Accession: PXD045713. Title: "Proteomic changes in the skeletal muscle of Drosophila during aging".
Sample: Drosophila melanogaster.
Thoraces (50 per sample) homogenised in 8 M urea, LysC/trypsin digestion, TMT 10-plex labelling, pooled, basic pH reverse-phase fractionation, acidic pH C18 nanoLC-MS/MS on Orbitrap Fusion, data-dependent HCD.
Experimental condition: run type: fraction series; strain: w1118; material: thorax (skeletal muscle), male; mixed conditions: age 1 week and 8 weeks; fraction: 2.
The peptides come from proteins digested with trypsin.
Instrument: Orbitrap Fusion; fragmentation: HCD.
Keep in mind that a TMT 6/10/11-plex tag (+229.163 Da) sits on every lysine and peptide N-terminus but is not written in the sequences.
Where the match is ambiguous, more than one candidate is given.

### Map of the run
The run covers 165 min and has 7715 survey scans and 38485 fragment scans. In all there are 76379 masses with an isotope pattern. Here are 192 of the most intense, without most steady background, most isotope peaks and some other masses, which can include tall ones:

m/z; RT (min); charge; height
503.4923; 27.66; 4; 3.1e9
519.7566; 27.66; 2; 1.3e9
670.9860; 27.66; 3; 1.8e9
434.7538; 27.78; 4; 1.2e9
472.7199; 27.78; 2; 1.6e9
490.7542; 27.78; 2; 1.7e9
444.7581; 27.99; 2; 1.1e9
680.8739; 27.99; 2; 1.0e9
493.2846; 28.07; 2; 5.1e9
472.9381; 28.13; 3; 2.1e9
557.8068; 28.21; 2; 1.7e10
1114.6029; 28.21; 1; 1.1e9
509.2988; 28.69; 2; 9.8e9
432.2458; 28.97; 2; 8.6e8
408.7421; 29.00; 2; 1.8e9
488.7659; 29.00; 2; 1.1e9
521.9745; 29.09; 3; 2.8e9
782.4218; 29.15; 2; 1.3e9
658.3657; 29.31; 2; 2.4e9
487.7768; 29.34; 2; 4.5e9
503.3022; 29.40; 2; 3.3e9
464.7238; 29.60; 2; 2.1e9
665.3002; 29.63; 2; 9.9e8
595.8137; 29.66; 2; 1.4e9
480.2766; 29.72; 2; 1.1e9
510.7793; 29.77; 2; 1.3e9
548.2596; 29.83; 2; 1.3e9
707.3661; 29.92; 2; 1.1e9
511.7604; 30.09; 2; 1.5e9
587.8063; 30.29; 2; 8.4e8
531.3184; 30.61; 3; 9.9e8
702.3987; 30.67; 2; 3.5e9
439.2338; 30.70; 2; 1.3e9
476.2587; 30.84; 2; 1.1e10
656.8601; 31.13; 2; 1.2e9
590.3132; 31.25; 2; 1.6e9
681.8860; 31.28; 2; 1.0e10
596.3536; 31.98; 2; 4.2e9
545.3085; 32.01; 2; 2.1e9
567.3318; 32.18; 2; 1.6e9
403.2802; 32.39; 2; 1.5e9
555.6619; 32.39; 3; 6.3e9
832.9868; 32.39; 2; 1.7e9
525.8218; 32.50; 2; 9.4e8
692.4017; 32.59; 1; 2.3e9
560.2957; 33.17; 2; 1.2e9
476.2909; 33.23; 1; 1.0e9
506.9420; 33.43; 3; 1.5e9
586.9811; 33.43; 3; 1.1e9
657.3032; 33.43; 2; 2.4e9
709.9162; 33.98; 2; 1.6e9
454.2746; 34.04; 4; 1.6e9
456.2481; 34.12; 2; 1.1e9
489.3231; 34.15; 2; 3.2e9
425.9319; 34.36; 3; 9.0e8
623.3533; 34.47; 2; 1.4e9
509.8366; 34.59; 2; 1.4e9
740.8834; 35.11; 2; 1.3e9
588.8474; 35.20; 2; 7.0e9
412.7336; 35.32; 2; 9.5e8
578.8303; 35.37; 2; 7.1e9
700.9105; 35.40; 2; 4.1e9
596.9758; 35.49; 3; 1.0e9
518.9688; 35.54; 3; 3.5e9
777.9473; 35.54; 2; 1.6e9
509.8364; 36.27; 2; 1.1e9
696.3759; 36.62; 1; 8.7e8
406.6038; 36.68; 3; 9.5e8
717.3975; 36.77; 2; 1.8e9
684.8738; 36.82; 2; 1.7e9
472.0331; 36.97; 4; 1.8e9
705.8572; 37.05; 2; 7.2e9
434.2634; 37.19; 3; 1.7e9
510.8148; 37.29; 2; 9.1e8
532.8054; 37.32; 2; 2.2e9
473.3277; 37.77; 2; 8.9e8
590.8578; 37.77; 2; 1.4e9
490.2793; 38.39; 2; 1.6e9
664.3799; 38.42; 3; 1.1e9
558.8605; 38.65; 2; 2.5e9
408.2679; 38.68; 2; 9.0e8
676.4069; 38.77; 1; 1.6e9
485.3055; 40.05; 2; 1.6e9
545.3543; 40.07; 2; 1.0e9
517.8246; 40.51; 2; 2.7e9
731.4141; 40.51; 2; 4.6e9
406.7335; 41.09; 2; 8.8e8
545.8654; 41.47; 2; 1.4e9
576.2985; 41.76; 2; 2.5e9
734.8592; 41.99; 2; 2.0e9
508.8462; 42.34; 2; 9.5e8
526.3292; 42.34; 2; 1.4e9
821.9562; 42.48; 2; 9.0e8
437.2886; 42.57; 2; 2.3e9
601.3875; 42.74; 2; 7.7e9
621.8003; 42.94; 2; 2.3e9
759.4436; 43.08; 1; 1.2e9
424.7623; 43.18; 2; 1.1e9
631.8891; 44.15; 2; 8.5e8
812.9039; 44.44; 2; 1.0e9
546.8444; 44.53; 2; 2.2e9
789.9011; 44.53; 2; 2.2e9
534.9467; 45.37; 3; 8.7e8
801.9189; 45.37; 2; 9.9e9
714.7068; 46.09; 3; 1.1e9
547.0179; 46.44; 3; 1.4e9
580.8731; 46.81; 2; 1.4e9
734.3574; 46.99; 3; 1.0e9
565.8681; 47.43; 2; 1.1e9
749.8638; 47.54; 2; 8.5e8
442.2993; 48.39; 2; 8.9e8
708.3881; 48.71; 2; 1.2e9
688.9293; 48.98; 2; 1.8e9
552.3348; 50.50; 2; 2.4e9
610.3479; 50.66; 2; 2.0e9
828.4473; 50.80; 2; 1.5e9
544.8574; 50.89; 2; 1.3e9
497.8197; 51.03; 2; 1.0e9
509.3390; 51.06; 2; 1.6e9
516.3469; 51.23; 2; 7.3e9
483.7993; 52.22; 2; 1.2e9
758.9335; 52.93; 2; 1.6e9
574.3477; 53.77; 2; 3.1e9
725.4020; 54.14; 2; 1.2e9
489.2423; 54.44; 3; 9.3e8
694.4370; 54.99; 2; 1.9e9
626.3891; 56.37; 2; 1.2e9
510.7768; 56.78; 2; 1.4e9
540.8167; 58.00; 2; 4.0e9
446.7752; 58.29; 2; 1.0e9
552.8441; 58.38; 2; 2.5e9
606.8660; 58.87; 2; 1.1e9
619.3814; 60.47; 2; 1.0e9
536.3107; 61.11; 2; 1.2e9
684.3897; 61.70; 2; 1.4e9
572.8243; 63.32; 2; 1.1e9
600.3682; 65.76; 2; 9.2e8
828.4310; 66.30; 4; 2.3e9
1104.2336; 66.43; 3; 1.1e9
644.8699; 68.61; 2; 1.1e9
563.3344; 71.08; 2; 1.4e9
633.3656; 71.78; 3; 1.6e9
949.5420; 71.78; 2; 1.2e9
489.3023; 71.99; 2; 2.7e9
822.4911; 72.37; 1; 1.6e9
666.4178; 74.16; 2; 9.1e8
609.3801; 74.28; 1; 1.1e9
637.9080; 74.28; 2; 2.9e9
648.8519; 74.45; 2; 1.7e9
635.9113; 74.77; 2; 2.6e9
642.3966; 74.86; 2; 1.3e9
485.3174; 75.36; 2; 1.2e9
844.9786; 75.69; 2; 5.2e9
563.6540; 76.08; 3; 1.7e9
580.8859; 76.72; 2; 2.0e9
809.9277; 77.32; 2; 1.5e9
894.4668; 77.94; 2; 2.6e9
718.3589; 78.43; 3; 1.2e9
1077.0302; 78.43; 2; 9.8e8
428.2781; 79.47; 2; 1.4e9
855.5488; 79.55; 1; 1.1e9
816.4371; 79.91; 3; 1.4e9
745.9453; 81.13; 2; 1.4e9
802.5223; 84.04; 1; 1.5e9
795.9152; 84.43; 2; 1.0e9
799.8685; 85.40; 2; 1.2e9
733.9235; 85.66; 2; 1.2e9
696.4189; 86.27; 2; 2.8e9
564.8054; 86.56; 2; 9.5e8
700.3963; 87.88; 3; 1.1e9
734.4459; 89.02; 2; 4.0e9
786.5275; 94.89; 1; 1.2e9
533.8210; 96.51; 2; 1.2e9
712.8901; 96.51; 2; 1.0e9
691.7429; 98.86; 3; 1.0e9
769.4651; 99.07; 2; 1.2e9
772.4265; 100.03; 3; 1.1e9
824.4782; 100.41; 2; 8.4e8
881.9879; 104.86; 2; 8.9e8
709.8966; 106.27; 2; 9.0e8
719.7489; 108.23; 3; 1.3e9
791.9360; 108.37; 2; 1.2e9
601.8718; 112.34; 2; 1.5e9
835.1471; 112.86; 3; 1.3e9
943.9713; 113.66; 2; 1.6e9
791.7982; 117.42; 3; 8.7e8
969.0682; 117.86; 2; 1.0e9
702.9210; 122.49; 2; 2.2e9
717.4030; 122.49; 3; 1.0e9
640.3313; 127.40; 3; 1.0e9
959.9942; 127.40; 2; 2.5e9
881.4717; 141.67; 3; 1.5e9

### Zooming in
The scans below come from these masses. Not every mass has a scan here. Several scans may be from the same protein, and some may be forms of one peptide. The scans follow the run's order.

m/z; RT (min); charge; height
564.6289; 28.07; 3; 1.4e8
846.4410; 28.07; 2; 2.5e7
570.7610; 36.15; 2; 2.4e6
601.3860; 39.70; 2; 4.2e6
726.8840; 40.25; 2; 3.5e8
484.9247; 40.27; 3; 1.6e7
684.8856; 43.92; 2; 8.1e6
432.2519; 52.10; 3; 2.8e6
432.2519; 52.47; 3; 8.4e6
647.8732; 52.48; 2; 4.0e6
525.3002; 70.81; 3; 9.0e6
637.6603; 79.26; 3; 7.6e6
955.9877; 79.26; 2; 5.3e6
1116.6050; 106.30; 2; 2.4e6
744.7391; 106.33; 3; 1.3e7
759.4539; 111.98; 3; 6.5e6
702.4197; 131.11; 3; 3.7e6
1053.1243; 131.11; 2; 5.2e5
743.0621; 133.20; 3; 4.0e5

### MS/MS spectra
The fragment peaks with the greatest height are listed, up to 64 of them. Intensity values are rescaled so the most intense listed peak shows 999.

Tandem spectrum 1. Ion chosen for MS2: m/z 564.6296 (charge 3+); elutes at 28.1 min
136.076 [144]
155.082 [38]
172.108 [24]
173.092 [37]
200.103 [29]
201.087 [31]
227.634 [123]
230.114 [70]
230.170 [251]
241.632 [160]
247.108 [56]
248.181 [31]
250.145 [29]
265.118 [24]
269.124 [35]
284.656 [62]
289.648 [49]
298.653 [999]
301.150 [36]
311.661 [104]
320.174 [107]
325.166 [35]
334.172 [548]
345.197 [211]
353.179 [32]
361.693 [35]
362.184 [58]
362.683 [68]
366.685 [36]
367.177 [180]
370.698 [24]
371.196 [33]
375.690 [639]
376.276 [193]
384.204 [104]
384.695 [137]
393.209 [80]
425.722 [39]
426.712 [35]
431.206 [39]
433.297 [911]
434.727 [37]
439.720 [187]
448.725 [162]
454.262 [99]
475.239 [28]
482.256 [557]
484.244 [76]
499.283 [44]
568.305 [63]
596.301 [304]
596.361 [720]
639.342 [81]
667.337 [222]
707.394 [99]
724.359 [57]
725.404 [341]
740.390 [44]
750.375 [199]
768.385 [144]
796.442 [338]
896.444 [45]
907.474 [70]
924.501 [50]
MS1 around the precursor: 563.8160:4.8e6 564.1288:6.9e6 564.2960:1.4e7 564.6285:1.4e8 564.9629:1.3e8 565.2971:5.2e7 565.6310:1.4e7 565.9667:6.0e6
Annotated peaks: y1 (376.28) | y2 (433.30) | y3 (596.36) | y4 (725.40) | y5 (796.44) | y6 (924.50) | b1 (345.20) | b2 (482.26) | b2++ (241.63) | b3 (596.30) | b3++ (298.65) | b4 (667.34) | b4++ (334.17) | b5 (768.39) | b5++ (384.70) | b6 (896.44) | b6++ (448.73) | b7++ (484.24) | y4-H2O (707.39) | y6-NH3 (907.47) | b3-H2O++ (289.65) | b4-H2O++ (325.17) | b5-H2O (750.38) | b5-H2O++ (375.69) | b6-H2O++ (439.72) | b7-H2O++ (475.24) | a2 (454.26) | a3 (568.31) | a4 (639.34) | a5 (740.39) | int AT-H2O (155.08) | int QA-CO (172.11) | int AT (173.09) | int QA (200.10) | int AE (201.09) | int TQ (230.11) | int ATQ (301.15) | imm(Y) (136.08) | cleaved tag (230.17)
First choice: DHNATQAEYGK
Estimated confidence: secure, 99%
Protein: Unconventional myosin ID (Myo31DF, Q23978)

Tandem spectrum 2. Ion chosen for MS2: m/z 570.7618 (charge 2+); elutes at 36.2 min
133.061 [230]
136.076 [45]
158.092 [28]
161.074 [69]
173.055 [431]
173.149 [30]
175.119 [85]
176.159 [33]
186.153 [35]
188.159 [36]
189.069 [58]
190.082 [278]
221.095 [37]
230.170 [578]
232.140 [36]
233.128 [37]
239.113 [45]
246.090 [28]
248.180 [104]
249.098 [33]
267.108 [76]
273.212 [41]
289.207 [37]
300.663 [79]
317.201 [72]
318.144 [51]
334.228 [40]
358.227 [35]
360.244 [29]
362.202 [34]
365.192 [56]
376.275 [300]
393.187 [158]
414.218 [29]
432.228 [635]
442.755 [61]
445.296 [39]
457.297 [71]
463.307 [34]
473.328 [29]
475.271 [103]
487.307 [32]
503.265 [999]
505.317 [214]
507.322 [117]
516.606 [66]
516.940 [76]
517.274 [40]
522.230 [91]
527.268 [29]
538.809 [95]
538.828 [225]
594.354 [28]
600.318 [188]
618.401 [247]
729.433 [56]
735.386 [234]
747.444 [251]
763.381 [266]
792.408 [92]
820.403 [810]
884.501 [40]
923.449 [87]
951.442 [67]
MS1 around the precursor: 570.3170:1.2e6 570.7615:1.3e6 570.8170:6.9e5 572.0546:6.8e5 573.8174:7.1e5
Annotated peaks: y1 (133.06) | y2 (190.08) | b1 (317.20) | b2 (432.23) | b3 (503.27) | b4 (600.32) | b5 (763.38) | b6 (820.40) | b7 (951.44) | y2-NH3 (173.06) | b2-H2O (414.22) | a1 (289.21) | a3 (475.27) | a5 (735.39) | a6 (792.41) | a7 (923.45) | int GM-CO (161.07) | int GM (189.07) | int GMG (246.09) | int PYG (318.14) | imm(Y) (136.08) | cleaved tag (230.17)
First choice: SDAPYGMGN
Estimated confidence: secure, 99%
Protein: RE23868p (Dmel\CG6295, Q9VB93)

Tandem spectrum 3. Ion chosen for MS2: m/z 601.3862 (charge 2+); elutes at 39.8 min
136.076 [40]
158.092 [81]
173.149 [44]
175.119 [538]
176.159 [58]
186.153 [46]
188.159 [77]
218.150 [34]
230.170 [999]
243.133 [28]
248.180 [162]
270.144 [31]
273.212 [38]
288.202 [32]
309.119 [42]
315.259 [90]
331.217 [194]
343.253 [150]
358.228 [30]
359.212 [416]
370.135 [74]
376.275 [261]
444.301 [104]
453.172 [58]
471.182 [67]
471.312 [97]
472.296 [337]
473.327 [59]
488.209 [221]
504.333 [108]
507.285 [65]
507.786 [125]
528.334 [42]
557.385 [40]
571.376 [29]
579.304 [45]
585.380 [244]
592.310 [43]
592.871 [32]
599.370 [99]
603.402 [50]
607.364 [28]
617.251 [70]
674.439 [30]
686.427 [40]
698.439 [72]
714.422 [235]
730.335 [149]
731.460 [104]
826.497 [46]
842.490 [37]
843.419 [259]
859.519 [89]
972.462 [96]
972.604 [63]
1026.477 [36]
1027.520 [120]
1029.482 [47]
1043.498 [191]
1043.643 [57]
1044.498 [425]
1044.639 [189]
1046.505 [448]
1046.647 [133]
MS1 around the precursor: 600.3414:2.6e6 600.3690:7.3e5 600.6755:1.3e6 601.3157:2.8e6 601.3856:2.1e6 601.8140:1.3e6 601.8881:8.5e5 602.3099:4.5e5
Annotated peaks: y1 (376.28) | y2 (504.33) | y3 (603.40) | y4 (674.44) | y5 (731.46) | y6 (859.52) | b1 (343.25) | b2 (471.31) | b3 (528.33) | b4 (599.37) | b5 (698.44) | b6 (826.50) | y6-NH3 (842.49) | a1 (315.26) | a4 (571.38) | parent-NH3++ (592.87) | cleaved tag (230.17)
First choice: LQGAVQK
Estimated confidence: secure, 99%
Protein: Ubiquitin-like modifier-activating enzyme ATG7 (Atg7, Q7JY94)

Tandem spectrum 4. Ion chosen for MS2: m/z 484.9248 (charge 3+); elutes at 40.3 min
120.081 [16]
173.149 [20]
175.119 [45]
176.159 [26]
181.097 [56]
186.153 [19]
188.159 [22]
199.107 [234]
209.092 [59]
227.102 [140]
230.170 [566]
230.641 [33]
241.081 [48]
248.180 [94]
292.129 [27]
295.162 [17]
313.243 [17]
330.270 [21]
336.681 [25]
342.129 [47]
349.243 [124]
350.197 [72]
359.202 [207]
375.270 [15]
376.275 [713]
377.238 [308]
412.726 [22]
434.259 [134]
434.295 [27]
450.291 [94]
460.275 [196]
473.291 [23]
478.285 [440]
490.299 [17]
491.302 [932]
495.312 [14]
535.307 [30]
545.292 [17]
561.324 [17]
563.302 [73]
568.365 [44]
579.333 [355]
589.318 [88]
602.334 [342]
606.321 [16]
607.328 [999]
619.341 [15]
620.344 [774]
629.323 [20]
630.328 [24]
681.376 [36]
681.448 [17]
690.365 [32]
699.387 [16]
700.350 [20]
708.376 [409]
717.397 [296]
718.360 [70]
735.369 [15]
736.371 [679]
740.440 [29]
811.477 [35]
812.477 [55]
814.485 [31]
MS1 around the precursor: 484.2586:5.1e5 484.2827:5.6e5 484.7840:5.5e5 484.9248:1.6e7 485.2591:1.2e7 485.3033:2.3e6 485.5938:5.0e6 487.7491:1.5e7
Annotated peaks: y1 (376.28) | y2 (491.30) | y3 (620.34) | y4 (717.40) | y4++ (359.20) | b1 (377.24) | b2 (478.29) | b3 (607.33) | b4 (736.37) | y2-H2O (473.29) | y3-H2O (602.33) | y4-H2O (699.39) | y4-H2O++ (350.20) | b2-H2O (460.28) | b3-H2O (589.32) | b4-H2O (718.36) | a1 (349.24) | a2 (450.29) | a3 (579.33) | a4 (708.38) | int EP-CO (199.11) | int EP-H2O (209.09) | int EP (227.10) | int PED (342.13) | imm(F) (120.08) | cleaved tag (230.17)
First choice: FTEEPEDK
Estimated confidence: secure, 99%
Protein: Muscle-specific protein 300 kDa, isoform G (Msp300, M9MRJ4)

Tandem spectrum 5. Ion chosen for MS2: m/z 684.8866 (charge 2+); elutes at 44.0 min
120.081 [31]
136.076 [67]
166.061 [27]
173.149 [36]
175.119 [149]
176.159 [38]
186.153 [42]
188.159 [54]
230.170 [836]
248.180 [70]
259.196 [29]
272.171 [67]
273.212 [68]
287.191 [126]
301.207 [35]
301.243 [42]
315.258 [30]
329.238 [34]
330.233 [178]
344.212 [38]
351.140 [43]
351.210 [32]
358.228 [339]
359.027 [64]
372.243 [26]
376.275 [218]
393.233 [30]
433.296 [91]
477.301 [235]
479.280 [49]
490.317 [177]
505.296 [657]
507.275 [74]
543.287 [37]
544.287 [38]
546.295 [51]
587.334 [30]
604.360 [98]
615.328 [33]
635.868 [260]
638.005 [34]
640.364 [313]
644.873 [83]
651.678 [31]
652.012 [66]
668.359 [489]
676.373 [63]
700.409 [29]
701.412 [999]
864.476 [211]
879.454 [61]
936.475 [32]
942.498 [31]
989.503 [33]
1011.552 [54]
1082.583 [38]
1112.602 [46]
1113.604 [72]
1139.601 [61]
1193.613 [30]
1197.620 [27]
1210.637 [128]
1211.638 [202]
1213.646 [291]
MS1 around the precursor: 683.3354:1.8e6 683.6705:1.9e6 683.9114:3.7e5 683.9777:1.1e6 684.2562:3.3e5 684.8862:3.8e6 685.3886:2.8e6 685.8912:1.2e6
Annotated peaks: y1 (376.28) | y2 (433.30) | y3 (490.32) | y4 (604.36) | y5 (701.41) | y5++ (351.21) | y6 (864.48) | y7 (1011.55) | y8 (1082.58) | b1 (287.19) | b2 (358.23) | b3 (505.30) | b4 (668.36) | b6 (879.45) | b7 (936.48) | y4-NH3 (587.33) | a1 (259.20) | a2 (330.23) | a3 (477.30) | a4 (640.36) | parent-NH3++ (676.37) | imm(F) (120.08) | imm(Y) (136.08) | cleaved tag (230.17)
First choice: GAFYPNGGK
Estimated confidence: secure, 99%
Protein: RE23868p (Dmel\CG6295, Q9VB93)

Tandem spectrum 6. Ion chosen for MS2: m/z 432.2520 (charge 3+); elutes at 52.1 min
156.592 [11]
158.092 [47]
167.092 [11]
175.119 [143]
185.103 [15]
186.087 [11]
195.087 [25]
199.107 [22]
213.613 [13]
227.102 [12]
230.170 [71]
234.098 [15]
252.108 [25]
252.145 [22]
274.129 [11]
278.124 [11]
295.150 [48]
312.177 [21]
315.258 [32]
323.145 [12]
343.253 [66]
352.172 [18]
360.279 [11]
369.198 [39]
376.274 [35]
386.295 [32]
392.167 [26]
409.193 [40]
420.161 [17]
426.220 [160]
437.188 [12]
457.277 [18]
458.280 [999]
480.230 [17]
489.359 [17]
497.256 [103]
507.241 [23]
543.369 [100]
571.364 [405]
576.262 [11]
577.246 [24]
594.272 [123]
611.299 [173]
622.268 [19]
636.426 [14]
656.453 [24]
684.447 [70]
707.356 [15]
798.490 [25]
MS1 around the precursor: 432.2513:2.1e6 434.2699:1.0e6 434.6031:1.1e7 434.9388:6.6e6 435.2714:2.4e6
Annotated peaks: y1 (175.12) | y2 (312.18) | y2++ (156.59) | y3 (369.20) | y3++ (185.10) | y4 (426.22) | y4++ (213.61) | y5 (497.26) | y6 (611.30) | b1 (343.25) | b2 (458.28) | b3 (571.36) | b4 (684.45) | b5 (798.49) | y1-NH3 (158.09) | y2-NH3 (295.15) | y3-NH3 (352.17) | y4-NH3 (409.19) | y5-NH3 (480.23) | y6-NH3 (594.27) | y7-NH3 (707.36) | a1 (315.26) | a3 (543.37) | a4 (656.45) | int GH-CO (167.09) | int NA (186.09) | int GH (195.09) | int GGH (252.11) | int AGGH (323.15) | cleaved tag (230.17)
First choice: LDLINAGGHR
Estimated confidence: secure, 99%
Protein: RE37651p (Rab39, Q8SYS5)

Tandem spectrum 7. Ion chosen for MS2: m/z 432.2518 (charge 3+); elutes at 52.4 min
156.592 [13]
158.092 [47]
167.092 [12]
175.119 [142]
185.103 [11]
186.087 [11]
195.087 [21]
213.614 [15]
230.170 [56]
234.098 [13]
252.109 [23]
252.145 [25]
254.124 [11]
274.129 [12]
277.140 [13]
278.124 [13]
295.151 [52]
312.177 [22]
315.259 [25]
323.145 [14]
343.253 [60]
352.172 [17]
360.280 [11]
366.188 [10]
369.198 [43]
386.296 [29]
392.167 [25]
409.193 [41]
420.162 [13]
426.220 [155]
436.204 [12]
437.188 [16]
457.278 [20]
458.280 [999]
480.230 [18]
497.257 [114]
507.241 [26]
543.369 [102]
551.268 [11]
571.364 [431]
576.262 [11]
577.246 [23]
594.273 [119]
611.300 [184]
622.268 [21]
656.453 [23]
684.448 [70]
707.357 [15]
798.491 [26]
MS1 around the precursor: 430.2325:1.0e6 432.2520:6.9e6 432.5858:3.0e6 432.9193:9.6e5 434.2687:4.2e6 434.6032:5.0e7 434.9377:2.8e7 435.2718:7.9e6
Same precursor as scan 6 and at about the same time. Recurring here: scan 6's y2, y2++, y3, y3++, y4, y4++, y5 and y6.
Annotated peaks: y1 (175.12) | y2 (312.18) | y2++ (156.59) | y3 (369.20) | y3++ (185.10) | y4 (426.22) | y4++ (213.61) | y5 (497.26) | y6 (611.30) | b1 (343.25) | b2 (458.28) | b3 (571.36) | b4 (684.45) | b5 (798.49) | y1-NH3 (158.09) | y2-NH3 (295.15) | y3-NH3 (352.17) | y4-NH3 (409.19) | y5-NH3 (480.23) | y6-NH3 (594.27) | y7-NH3 (707.36) | a1 (315.26) | a3 (543.37) | a4 (656.45) | int GH-CO (167.09) | int NA (186.09) | int GH (195.09) | int GGH (252.11) | int AGGH (323.15) | cleaved tag (230.17)
First choice: LDLINAGGHR
Estimated confidence: secure, 99%
Protein: RE37651p (Rab39, Q8SYS5)

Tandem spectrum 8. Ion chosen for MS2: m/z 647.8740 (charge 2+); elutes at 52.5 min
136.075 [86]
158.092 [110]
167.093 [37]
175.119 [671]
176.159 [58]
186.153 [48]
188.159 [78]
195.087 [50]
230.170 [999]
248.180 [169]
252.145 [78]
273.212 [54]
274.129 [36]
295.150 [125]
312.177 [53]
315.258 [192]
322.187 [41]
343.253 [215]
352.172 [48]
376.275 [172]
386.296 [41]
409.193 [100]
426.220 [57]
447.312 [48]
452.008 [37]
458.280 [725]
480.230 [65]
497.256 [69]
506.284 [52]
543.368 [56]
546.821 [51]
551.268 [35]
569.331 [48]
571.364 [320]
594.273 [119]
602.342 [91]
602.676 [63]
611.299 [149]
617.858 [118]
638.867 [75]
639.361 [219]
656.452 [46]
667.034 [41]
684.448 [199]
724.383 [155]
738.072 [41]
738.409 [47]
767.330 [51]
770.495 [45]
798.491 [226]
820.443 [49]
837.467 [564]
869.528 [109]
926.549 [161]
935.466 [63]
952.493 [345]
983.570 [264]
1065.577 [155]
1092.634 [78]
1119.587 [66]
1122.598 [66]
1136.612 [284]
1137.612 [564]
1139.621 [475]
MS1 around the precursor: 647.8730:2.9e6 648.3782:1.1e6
Same neutral mass as scan 7, in a different charge state and at about the same time. Shared peaks include that scan's b3, b4, b5, y1, y2, y4, y5 and y6.
Annotated peaks: y1 (175.12) | y2 (312.18) | y4 (426.22) | y5 (497.26) | y6 (611.30) | y7 (724.38) | y8 (837.47) | y9 (952.49) | b1 (343.25) | b2 (458.28) | b3 (571.36) | b4 (684.45) | b5 (798.49) | b6 (869.53) | b7 (926.55) | b8 (983.57) | y1-NH3 (158.09) | y2-NH3 (295.15) | y3-NH3 (352.17) | y4-NH3 (409.19) | y5-NH3 (480.23) | y6-NH3 (594.27) | y8-NH3 (820.44) | y9-NH3 (935.47) | a1 (315.26) | a3 (543.37) | a4 (656.45) | a5 (770.50) | parent-H2O++ (638.87) | parent-NH3++ (639.36) | int GH-CO (167.09) | int GH (195.09) | cleaved tag (230.17)
First choice: LDLINAGGHR
Estimated confidence: secure, 99%
Protein: RE37651p (Rab39, Q8SYS5)

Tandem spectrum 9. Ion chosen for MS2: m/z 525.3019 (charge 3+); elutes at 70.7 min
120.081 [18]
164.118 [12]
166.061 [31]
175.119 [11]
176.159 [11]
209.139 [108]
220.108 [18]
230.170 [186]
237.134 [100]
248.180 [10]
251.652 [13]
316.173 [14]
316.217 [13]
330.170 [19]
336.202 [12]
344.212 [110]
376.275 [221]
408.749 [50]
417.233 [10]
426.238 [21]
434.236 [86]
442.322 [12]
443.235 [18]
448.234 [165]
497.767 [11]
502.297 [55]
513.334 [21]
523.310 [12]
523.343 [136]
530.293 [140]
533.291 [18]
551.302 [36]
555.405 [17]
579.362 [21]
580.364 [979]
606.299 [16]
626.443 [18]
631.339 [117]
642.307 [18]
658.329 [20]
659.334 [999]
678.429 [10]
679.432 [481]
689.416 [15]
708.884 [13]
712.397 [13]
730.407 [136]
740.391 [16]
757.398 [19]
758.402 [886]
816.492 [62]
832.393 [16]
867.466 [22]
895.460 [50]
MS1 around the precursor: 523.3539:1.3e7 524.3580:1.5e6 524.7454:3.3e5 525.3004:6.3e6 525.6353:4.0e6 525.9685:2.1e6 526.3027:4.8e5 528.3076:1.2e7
Annotated peaks: y1 (376.28) | y2 (523.34) | y3 (580.36) | y4 (679.43) | y5 (816.49) | y5++ (408.75) | b1 (344.21) | b2 (530.29) | b3 (659.33) | b4 (758.40) | b5 (895.46) | b5++ (448.23) | b6++ (497.77) | b3-NH3 (642.31) | b4-H2O (740.39) | a1 (316.22) | a2 (502.30) | a3 (631.34) | a4 (730.41) | a5 (867.47) | int VH-CO (209.14) | int VH (237.13) | int VHV (336.20) | imm(F) (120.08) | cleaved tag (230.17)
First choice: NWEVHVGFK
Estimated confidence: secure, 99%
Protein: RE50040p (Dmel\CG5510, Q9VCC2)

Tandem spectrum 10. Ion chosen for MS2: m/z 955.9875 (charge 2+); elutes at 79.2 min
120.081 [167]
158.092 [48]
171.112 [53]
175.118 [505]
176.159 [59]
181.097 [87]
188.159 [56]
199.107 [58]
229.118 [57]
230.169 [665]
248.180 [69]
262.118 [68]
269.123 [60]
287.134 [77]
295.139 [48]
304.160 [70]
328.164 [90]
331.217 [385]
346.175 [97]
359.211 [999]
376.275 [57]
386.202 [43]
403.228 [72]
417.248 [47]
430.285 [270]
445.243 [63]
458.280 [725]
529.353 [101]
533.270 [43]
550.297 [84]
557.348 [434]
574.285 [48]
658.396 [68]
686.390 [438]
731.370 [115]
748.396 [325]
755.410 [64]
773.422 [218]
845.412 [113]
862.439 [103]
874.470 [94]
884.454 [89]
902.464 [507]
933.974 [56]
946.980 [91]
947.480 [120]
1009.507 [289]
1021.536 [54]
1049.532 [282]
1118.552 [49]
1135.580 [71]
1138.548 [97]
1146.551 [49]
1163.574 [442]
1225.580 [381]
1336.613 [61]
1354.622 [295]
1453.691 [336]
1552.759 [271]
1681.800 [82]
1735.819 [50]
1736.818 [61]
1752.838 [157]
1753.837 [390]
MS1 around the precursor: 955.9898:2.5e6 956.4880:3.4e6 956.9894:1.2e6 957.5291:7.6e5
Annotated peaks: y1 (175.12) | y2 (304.16) | y3 (403.23) | y4 (550.30) | y6 (748.40) | y7 (862.44) | y8 (1009.51) | y9 (1138.55) | y10 (1225.58) | y11 (1354.62) | y12 (1453.69) | y13 (1552.76) | b1 (359.21) | b2 (458.28) | b3 (557.35) | b4 (686.39) | b5 (773.42) | b6 (902.46) | b7 (1049.53) | b8 (1163.57) | y1-NH3 (158.09) | y2-NH3 (287.13) | y3-NH3 (386.20) | y4-NH3 (533.27) | y6-NH3 (731.37) | y7-NH3 (845.41) | y11-H2O (1336.61) | b5-H2O (755.41) | b6-H2O (884.45) | b8-NH3 (1146.55) | a1 (331.22) | a2 (430.29) | a3 (529.35) | a4 (658.40) | a6 (874.47) | a7 (1021.54) | a8 (1135.58) | parent-H2O++ (946.98) | parent-NH3++ (947.48) | int PT-CO (171.11) | int PT-H2O (181.10) | int PT (199.11) | int VE (229.12) | int FN (262.12) | int PTF-H2O (328.16) | int PTF (346.18) | int PTFV (445.24) | int PTFVE (574.29) | imm(F) (120.08) | cleaved tag (230.17)
First choice: EVVESEFNPTFVER
Estimated confidence: secure, 99%
Protein: Multifunctional methyltransferase subunit TRM112-like protein (Trmt112, Q9VP65)

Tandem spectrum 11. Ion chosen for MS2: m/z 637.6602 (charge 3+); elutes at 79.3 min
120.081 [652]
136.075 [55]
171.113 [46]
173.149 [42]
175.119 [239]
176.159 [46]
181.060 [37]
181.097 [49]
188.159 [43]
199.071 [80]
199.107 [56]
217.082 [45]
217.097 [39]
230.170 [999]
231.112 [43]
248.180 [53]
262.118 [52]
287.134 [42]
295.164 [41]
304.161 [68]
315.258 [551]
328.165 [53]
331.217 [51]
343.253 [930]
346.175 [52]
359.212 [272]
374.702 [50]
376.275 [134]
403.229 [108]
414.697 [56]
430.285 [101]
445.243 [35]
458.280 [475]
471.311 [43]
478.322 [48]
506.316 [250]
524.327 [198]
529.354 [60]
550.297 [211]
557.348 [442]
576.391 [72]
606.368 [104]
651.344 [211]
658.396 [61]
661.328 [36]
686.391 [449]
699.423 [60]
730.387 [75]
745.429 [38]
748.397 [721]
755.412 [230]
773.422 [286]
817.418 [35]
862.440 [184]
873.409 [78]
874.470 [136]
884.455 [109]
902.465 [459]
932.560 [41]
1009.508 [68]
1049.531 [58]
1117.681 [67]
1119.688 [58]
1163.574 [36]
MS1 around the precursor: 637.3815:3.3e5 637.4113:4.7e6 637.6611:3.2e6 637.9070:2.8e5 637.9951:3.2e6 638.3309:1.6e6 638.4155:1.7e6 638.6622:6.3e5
Same neutral mass as scan 10, at another charge and at about the same time. The peaks in common include scan 10's b8, y1, y2, y3, y4, y6, y7 and y8.
Annotated peaks: y1 (175.12) | y2 (304.16) | y3 (403.23) | y4 (550.30) | y5 (651.34) | y6 (748.40) | y6++ (374.70) | y7 (862.44) | y8 (1009.51) | b1 (359.21) | b2 (458.28) | b3 (557.35) | b4 (686.39) | b5 (773.42) | b6 (902.47) | b7 (1049.53) | b8 (1163.57) | y2-NH3 (287.13) | y6-H2O (730.39) | b5-H2O (755.41) | b6-H2O (884.46) | a1 (331.22) | a2 (430.29) | a3 (529.35) | a4 (658.40) | a5 (745.43) | a6 (874.47) | int PT-CO (171.11) | int PT-H2O (181.10) | int ES-H2O (199.07) | int PT (199.11) | int ES (217.08) | int FN (262.12) | int PTF-H2O (328.17) | int PTF (346.18) | int PTFV (445.24) | imm(F) (120.08) | cleaved tag (230.17)
First choice: EVVESEFNPTFVER
Estimated confidence: secure, 99%
Protein: Multifunctional methyltransferase subunit TRM112-like protein (Trmt112, Q9VP65)

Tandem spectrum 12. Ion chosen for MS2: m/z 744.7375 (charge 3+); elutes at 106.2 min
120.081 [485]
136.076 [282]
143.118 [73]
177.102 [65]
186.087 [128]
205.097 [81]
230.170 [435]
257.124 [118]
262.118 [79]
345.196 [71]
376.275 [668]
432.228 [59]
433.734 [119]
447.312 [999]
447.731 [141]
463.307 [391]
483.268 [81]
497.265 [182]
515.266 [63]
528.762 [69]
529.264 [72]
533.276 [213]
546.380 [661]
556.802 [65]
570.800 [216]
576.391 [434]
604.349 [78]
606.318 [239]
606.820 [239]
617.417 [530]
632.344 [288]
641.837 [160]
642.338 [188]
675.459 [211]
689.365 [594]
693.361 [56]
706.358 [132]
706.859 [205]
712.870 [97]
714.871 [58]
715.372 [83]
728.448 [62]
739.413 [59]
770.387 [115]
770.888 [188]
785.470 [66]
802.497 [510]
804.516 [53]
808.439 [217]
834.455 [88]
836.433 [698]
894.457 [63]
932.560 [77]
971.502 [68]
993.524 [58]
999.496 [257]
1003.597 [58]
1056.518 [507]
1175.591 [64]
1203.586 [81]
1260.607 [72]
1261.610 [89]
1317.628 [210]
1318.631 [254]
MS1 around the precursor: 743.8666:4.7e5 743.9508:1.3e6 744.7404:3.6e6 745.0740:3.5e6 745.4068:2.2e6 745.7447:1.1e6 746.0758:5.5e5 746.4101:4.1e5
Annotated peaks: y1 (376.28) | y2 (447.31) | y3 (546.38) | y4 (617.42) | y6 (802.50) | b1 (345.20) | b2 (432.23) | b3 (533.28) | b4 (632.34) | b5 (689.37) | b6 (836.43) | b7 (999.50) | b8 (1056.52) | b9 (1203.59) | b10 (1260.61) | b11 (1317.63) | y5-NH3 (728.45) | y6-NH3 (785.47) | b3-H2O (515.27) | a4 (604.35) | a6 (808.44) | a7 (971.50) | a9 (1175.59) | int GF-CO (177.10) | int GQ (186.09) | int GF (205.10) | int GQA (257.12) | int GFG (262.12) | imm(F) (120.08) | imm(Y) (136.08) | cleaved tag (230.17) | b10 isotope (1261.61) | b11 isotope (1318.63)
First choice: DSTVGFYGFGGIGQAVAK
Estimated confidence: secure, 99%
Protein: Glyoxylate reductase/hydroxypyruvate reductase (CG31674, Q6AWS3)

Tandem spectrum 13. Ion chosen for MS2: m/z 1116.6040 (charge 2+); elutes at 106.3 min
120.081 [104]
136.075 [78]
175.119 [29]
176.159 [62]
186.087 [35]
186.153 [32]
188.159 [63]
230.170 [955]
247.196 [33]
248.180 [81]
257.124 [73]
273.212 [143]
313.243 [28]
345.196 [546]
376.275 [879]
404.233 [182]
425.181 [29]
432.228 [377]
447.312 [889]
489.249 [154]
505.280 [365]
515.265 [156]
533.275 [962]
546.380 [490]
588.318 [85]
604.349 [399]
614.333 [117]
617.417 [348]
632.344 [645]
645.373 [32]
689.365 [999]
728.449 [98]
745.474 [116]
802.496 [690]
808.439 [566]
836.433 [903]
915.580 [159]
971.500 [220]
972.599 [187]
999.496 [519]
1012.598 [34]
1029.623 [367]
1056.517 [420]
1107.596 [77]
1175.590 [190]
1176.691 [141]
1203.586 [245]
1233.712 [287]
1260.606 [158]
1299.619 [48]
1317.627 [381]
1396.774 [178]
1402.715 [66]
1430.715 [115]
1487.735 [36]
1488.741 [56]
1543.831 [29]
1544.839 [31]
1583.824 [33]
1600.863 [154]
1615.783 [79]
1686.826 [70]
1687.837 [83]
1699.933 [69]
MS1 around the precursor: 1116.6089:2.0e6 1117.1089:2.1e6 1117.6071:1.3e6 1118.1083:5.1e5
Same neutral mass as scan 12, at another charge and at about the same time. The peaks in common include scan 12's b9, b10, b11, y1, y2, y3, y4 and y6.
Annotated peaks: y1 (376.28) | y2 (447.31) | y3 (546.38) | y4 (617.42) | y5 (745.47) | y6 (802.50) | y7 (915.58) | y8 (972.60) | y9 (1029.62) | y10 (1176.69) | y11 (1233.71) | y12 (1396.77) | y13 (1543.83) | y14 (1600.86) | y15 (1699.93) | b1 (345.20) | b2 (432.23) | b3 (533.28) | b4 (632.34) | b5 (689.37) | b6 (836.43) | b7 (999.50) | b8 (1056.52) | b9 (1203.59) | b10 (1260.61) | b11 (1317.63) | b12 (1430.72) | b13 (1487.74) | b14 (1615.78) | b15 (1686.83) | y5-NH3 (728.45) | y9-NH3 (1012.60) | y14-NH3 (1583.82) | b3-H2O (515.27) | b4-H2O (614.33) | b11-H2O (1299.62) | a2 (404.23) | a3 (505.28) | a4 (604.35) | a6 (808.44) | a7 (971.50) | a9 (1175.59) | a12 (1402.72) | parent-H2O++ (1107.60) | int GQ (186.09) | int GQA (257.12) | int GFYG (425.18) | imm(F) (120.08) | imm(Y) (136.08) | cleaved tag (230.17) | b13 isotope (1488.74) | y13 isotope (1544.84) | b15 isotope (1687.84)
First choice: DSTVGFYGFGGIGQAVAK
Estimated confidence: secure, 99%
Protein: Glyoxylate reductase/hydroxypyruvate reductase (CG31674, Q6AWS3)

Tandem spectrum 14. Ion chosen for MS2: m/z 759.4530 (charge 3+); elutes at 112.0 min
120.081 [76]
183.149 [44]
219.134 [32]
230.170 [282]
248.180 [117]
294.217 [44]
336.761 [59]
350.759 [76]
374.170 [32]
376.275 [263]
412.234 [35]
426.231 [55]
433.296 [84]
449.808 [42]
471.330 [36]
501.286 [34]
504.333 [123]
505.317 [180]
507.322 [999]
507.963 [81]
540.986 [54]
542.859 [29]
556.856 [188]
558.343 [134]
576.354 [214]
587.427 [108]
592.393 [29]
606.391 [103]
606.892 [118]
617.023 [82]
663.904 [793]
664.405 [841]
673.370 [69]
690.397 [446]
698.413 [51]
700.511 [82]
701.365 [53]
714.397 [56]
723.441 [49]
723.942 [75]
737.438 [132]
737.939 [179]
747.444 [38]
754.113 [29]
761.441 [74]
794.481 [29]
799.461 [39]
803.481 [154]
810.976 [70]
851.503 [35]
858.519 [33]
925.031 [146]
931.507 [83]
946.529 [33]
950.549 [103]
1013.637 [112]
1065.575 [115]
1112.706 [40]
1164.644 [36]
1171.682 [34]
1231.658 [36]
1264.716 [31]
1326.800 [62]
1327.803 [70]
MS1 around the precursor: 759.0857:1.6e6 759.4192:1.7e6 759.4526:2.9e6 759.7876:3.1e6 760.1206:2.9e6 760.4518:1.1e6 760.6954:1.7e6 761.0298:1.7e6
Annotated peaks: y1 (376.28) | y2 (505.32) | y3 (576.35) | y4 (690.40) | y5 (803.48) | y6 (950.55) | y7 (1065.58) | y8 (1164.64) | b1 (587.43) | b1++ (294.22) | b2 (700.51) | b2++ (350.76) | b4++ (449.81) | b5 (1013.64) | b5++ (507.32) | b6 (1112.71) | b6++ (556.86) | b7++ (606.39) | b8 (1326.80) | b8++ (663.90) | b9++ (737.44) | y3-H2O (558.34) | y4-NH3 (673.37) | imm(F) (120.08) | cleaved tag (230.17) | b7++ isotope (606.89) | b8++ isotope (664.41) | b9++ isotope (737.94) | b8 isotope (1327.80)
First choice: KLPTDVVDFINAEK
Estimated confidence: secure, 99%
Protein: Muscle-specific protein 300 kDa, isoform G (Msp300, M9MRJ4)

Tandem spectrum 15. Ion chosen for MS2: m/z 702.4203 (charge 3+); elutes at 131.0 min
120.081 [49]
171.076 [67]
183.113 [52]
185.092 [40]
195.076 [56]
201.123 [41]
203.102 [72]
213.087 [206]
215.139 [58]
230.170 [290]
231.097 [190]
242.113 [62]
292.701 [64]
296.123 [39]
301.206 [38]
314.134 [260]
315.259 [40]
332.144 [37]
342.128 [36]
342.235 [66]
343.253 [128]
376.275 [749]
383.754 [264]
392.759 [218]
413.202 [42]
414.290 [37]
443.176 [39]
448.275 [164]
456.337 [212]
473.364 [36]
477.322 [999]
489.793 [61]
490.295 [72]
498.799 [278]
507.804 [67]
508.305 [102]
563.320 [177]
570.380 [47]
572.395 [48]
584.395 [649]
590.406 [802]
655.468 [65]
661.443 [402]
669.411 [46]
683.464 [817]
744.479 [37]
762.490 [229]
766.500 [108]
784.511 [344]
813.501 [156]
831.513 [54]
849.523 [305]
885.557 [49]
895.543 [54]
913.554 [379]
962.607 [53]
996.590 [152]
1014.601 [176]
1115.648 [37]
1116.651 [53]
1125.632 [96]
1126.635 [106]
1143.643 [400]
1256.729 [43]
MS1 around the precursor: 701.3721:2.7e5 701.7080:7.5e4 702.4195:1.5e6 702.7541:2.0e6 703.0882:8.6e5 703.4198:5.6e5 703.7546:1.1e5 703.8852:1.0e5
Annotated peaks: y1 (376.28) | y2 (477.32) | y3 (590.41) | y4 (661.44) | y5 (762.49) | y6 (849.52) | y7 (962.61) | b1 (343.25) | b2 (456.34) | b3 (584.40) | b4 (683.46) | b5 (784.51) | b6 (913.55) | b7 (1014.60) | b8 (1143.64) | b9 (1256.73) | y3-H2O (572.40) | y5-H2O (744.48) | y6-H2O (831.51) | b5-H2O (766.50) | b6-H2O (895.54) | b7-H2O (996.59) | b8-H2O (1125.63) | a1 (315.26) | a4 (655.47) | a6 (885.56) | a8 (1115.65) | int VT-H2O (183.11) | int VT (201.12) | int TE-CO (203.10) | int TE-H2O (213.09) | int LT (215.14) | int TE (231.10) | int TET-H2O (314.13) | int TET (332.14) | cleaved tag (230.17) | b8-H2O isotope (1126.64)
First choice: LLQVTETELSTALTK
Estimated confidence: secure, 99%
Protein: Unconventional myosin ID (Myo31DF, Q23978)

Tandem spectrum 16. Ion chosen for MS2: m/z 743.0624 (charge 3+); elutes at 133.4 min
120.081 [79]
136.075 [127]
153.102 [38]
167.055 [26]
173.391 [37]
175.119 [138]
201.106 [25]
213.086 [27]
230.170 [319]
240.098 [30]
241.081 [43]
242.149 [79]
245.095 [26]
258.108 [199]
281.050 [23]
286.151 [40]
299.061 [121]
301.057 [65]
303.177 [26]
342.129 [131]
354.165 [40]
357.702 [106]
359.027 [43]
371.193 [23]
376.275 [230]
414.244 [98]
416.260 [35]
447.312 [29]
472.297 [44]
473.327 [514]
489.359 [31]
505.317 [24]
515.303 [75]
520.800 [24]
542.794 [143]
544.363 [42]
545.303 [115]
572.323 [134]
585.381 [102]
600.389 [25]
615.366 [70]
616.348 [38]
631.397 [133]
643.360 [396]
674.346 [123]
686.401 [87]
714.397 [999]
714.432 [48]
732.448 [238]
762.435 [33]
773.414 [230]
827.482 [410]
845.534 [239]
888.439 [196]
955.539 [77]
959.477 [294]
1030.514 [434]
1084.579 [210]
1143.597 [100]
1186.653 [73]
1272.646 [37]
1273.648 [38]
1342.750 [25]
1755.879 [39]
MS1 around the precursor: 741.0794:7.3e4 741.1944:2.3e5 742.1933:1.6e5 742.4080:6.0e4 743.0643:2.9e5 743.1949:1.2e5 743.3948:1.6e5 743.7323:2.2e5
Annotated peaks: y1 (175.12) | y2 (303.18) | y3 (416.26) | y4 (545.30) | y5 (674.35) | y6 (773.41) | y7 (888.44) | y8 (959.48) | y9 (1030.51) | y10 (1143.60) | y11 (1272.65) | b3 (515.30) | b4 (572.32) | b5 (643.36) | b6 (714.40) | b7 (827.48) | b8 (955.54) | b9 (1084.58) | y2-NH3 (286.15) | a5 (615.37) | a6 (686.40) | int QE-H2O (240.10) | int LQ (242.15) | int QE (258.11) | int LQE (371.19) | cleaved tag (230.17) | y11 isotope (1273.65)
First choice: GVEGAALQEIAADVEELQR
Estimated confidence: secure, 99%
Protein: Puratrophin-1-like, isoform A (Pura, Q7KU89)

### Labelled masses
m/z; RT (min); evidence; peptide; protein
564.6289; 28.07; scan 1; DHNATQAEYGK; Myo31DF
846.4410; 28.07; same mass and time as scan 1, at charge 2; DHNATQAEYGK; Myo31DF
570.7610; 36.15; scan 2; SDAPYGMGN; RE23868p (Q9VB93)
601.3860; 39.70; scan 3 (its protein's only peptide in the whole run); LQGAVQK; Atg7 (rests on one peptide)
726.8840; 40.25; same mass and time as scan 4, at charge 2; FTEEPEDK; Msp300
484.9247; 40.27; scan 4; FTEEPEDK; Msp300
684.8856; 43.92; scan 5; GAFYPNGGK; RE23868p (Q9VB93)
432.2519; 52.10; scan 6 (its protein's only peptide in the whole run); LDLINAGGHR; Rab39 (rests on one peptide)
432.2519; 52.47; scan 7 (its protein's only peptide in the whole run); LDLINAGGHR; Rab39 (rests on one peptide)
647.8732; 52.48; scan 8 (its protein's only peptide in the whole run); LDLINAGGHR; Rab39 (rests on one peptide)
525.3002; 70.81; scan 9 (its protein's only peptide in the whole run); NWEVHVGFK; RE50040p (Q9VCC2) (rests on one peptide)
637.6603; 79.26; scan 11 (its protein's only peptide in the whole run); EVVESEFNPTFVER; Trmt112 (rests on one peptide)
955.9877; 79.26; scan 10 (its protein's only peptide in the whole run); EVVESEFNPTFVER; Trmt112 (rests on one peptide)
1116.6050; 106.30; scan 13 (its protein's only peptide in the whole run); DSTVGFYGFGGIGQAVAK; Glyoxylate reductase/hydroxypyruvate reductase (Q6AWS3) (rests on one peptide)
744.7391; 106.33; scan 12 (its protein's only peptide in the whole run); DSTVGFYGFGGIGQAVAK; Glyoxylate reductase/hydroxypyruvate reductase (Q6AWS3) (rests on one peptide)
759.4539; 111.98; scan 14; KLPTDVVDFINAEK; Msp300
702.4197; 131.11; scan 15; LLQVTETELSTALTK; Myo31DF
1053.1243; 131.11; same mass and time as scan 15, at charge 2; LLQVTETELSTALTK; Myo31DF
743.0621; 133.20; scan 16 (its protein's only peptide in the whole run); GVEGAALQEIAADVEELQR; Pura (rests on one peptide)

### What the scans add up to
- Scans 1 and 15: 2 peptides of Unconventional myosin ID (Myo31DF, Q23978). These scans cover residues 299-313 and 326-336 of its 1011 residues.
- Scans 2 and 5: 2 peptides of RE23868p (Dmel\CG6295, Q9VB93). These scans cover residues 247-255 and 330-338 of its 338 residues.
- Scans 4 and 14: 2 peptides of Muscle-specific protein 300 kDa, isoform G (Msp300, M9MRJ4). These scans cover residues 5439-5446 and 8022-8035 of its 13540 residues.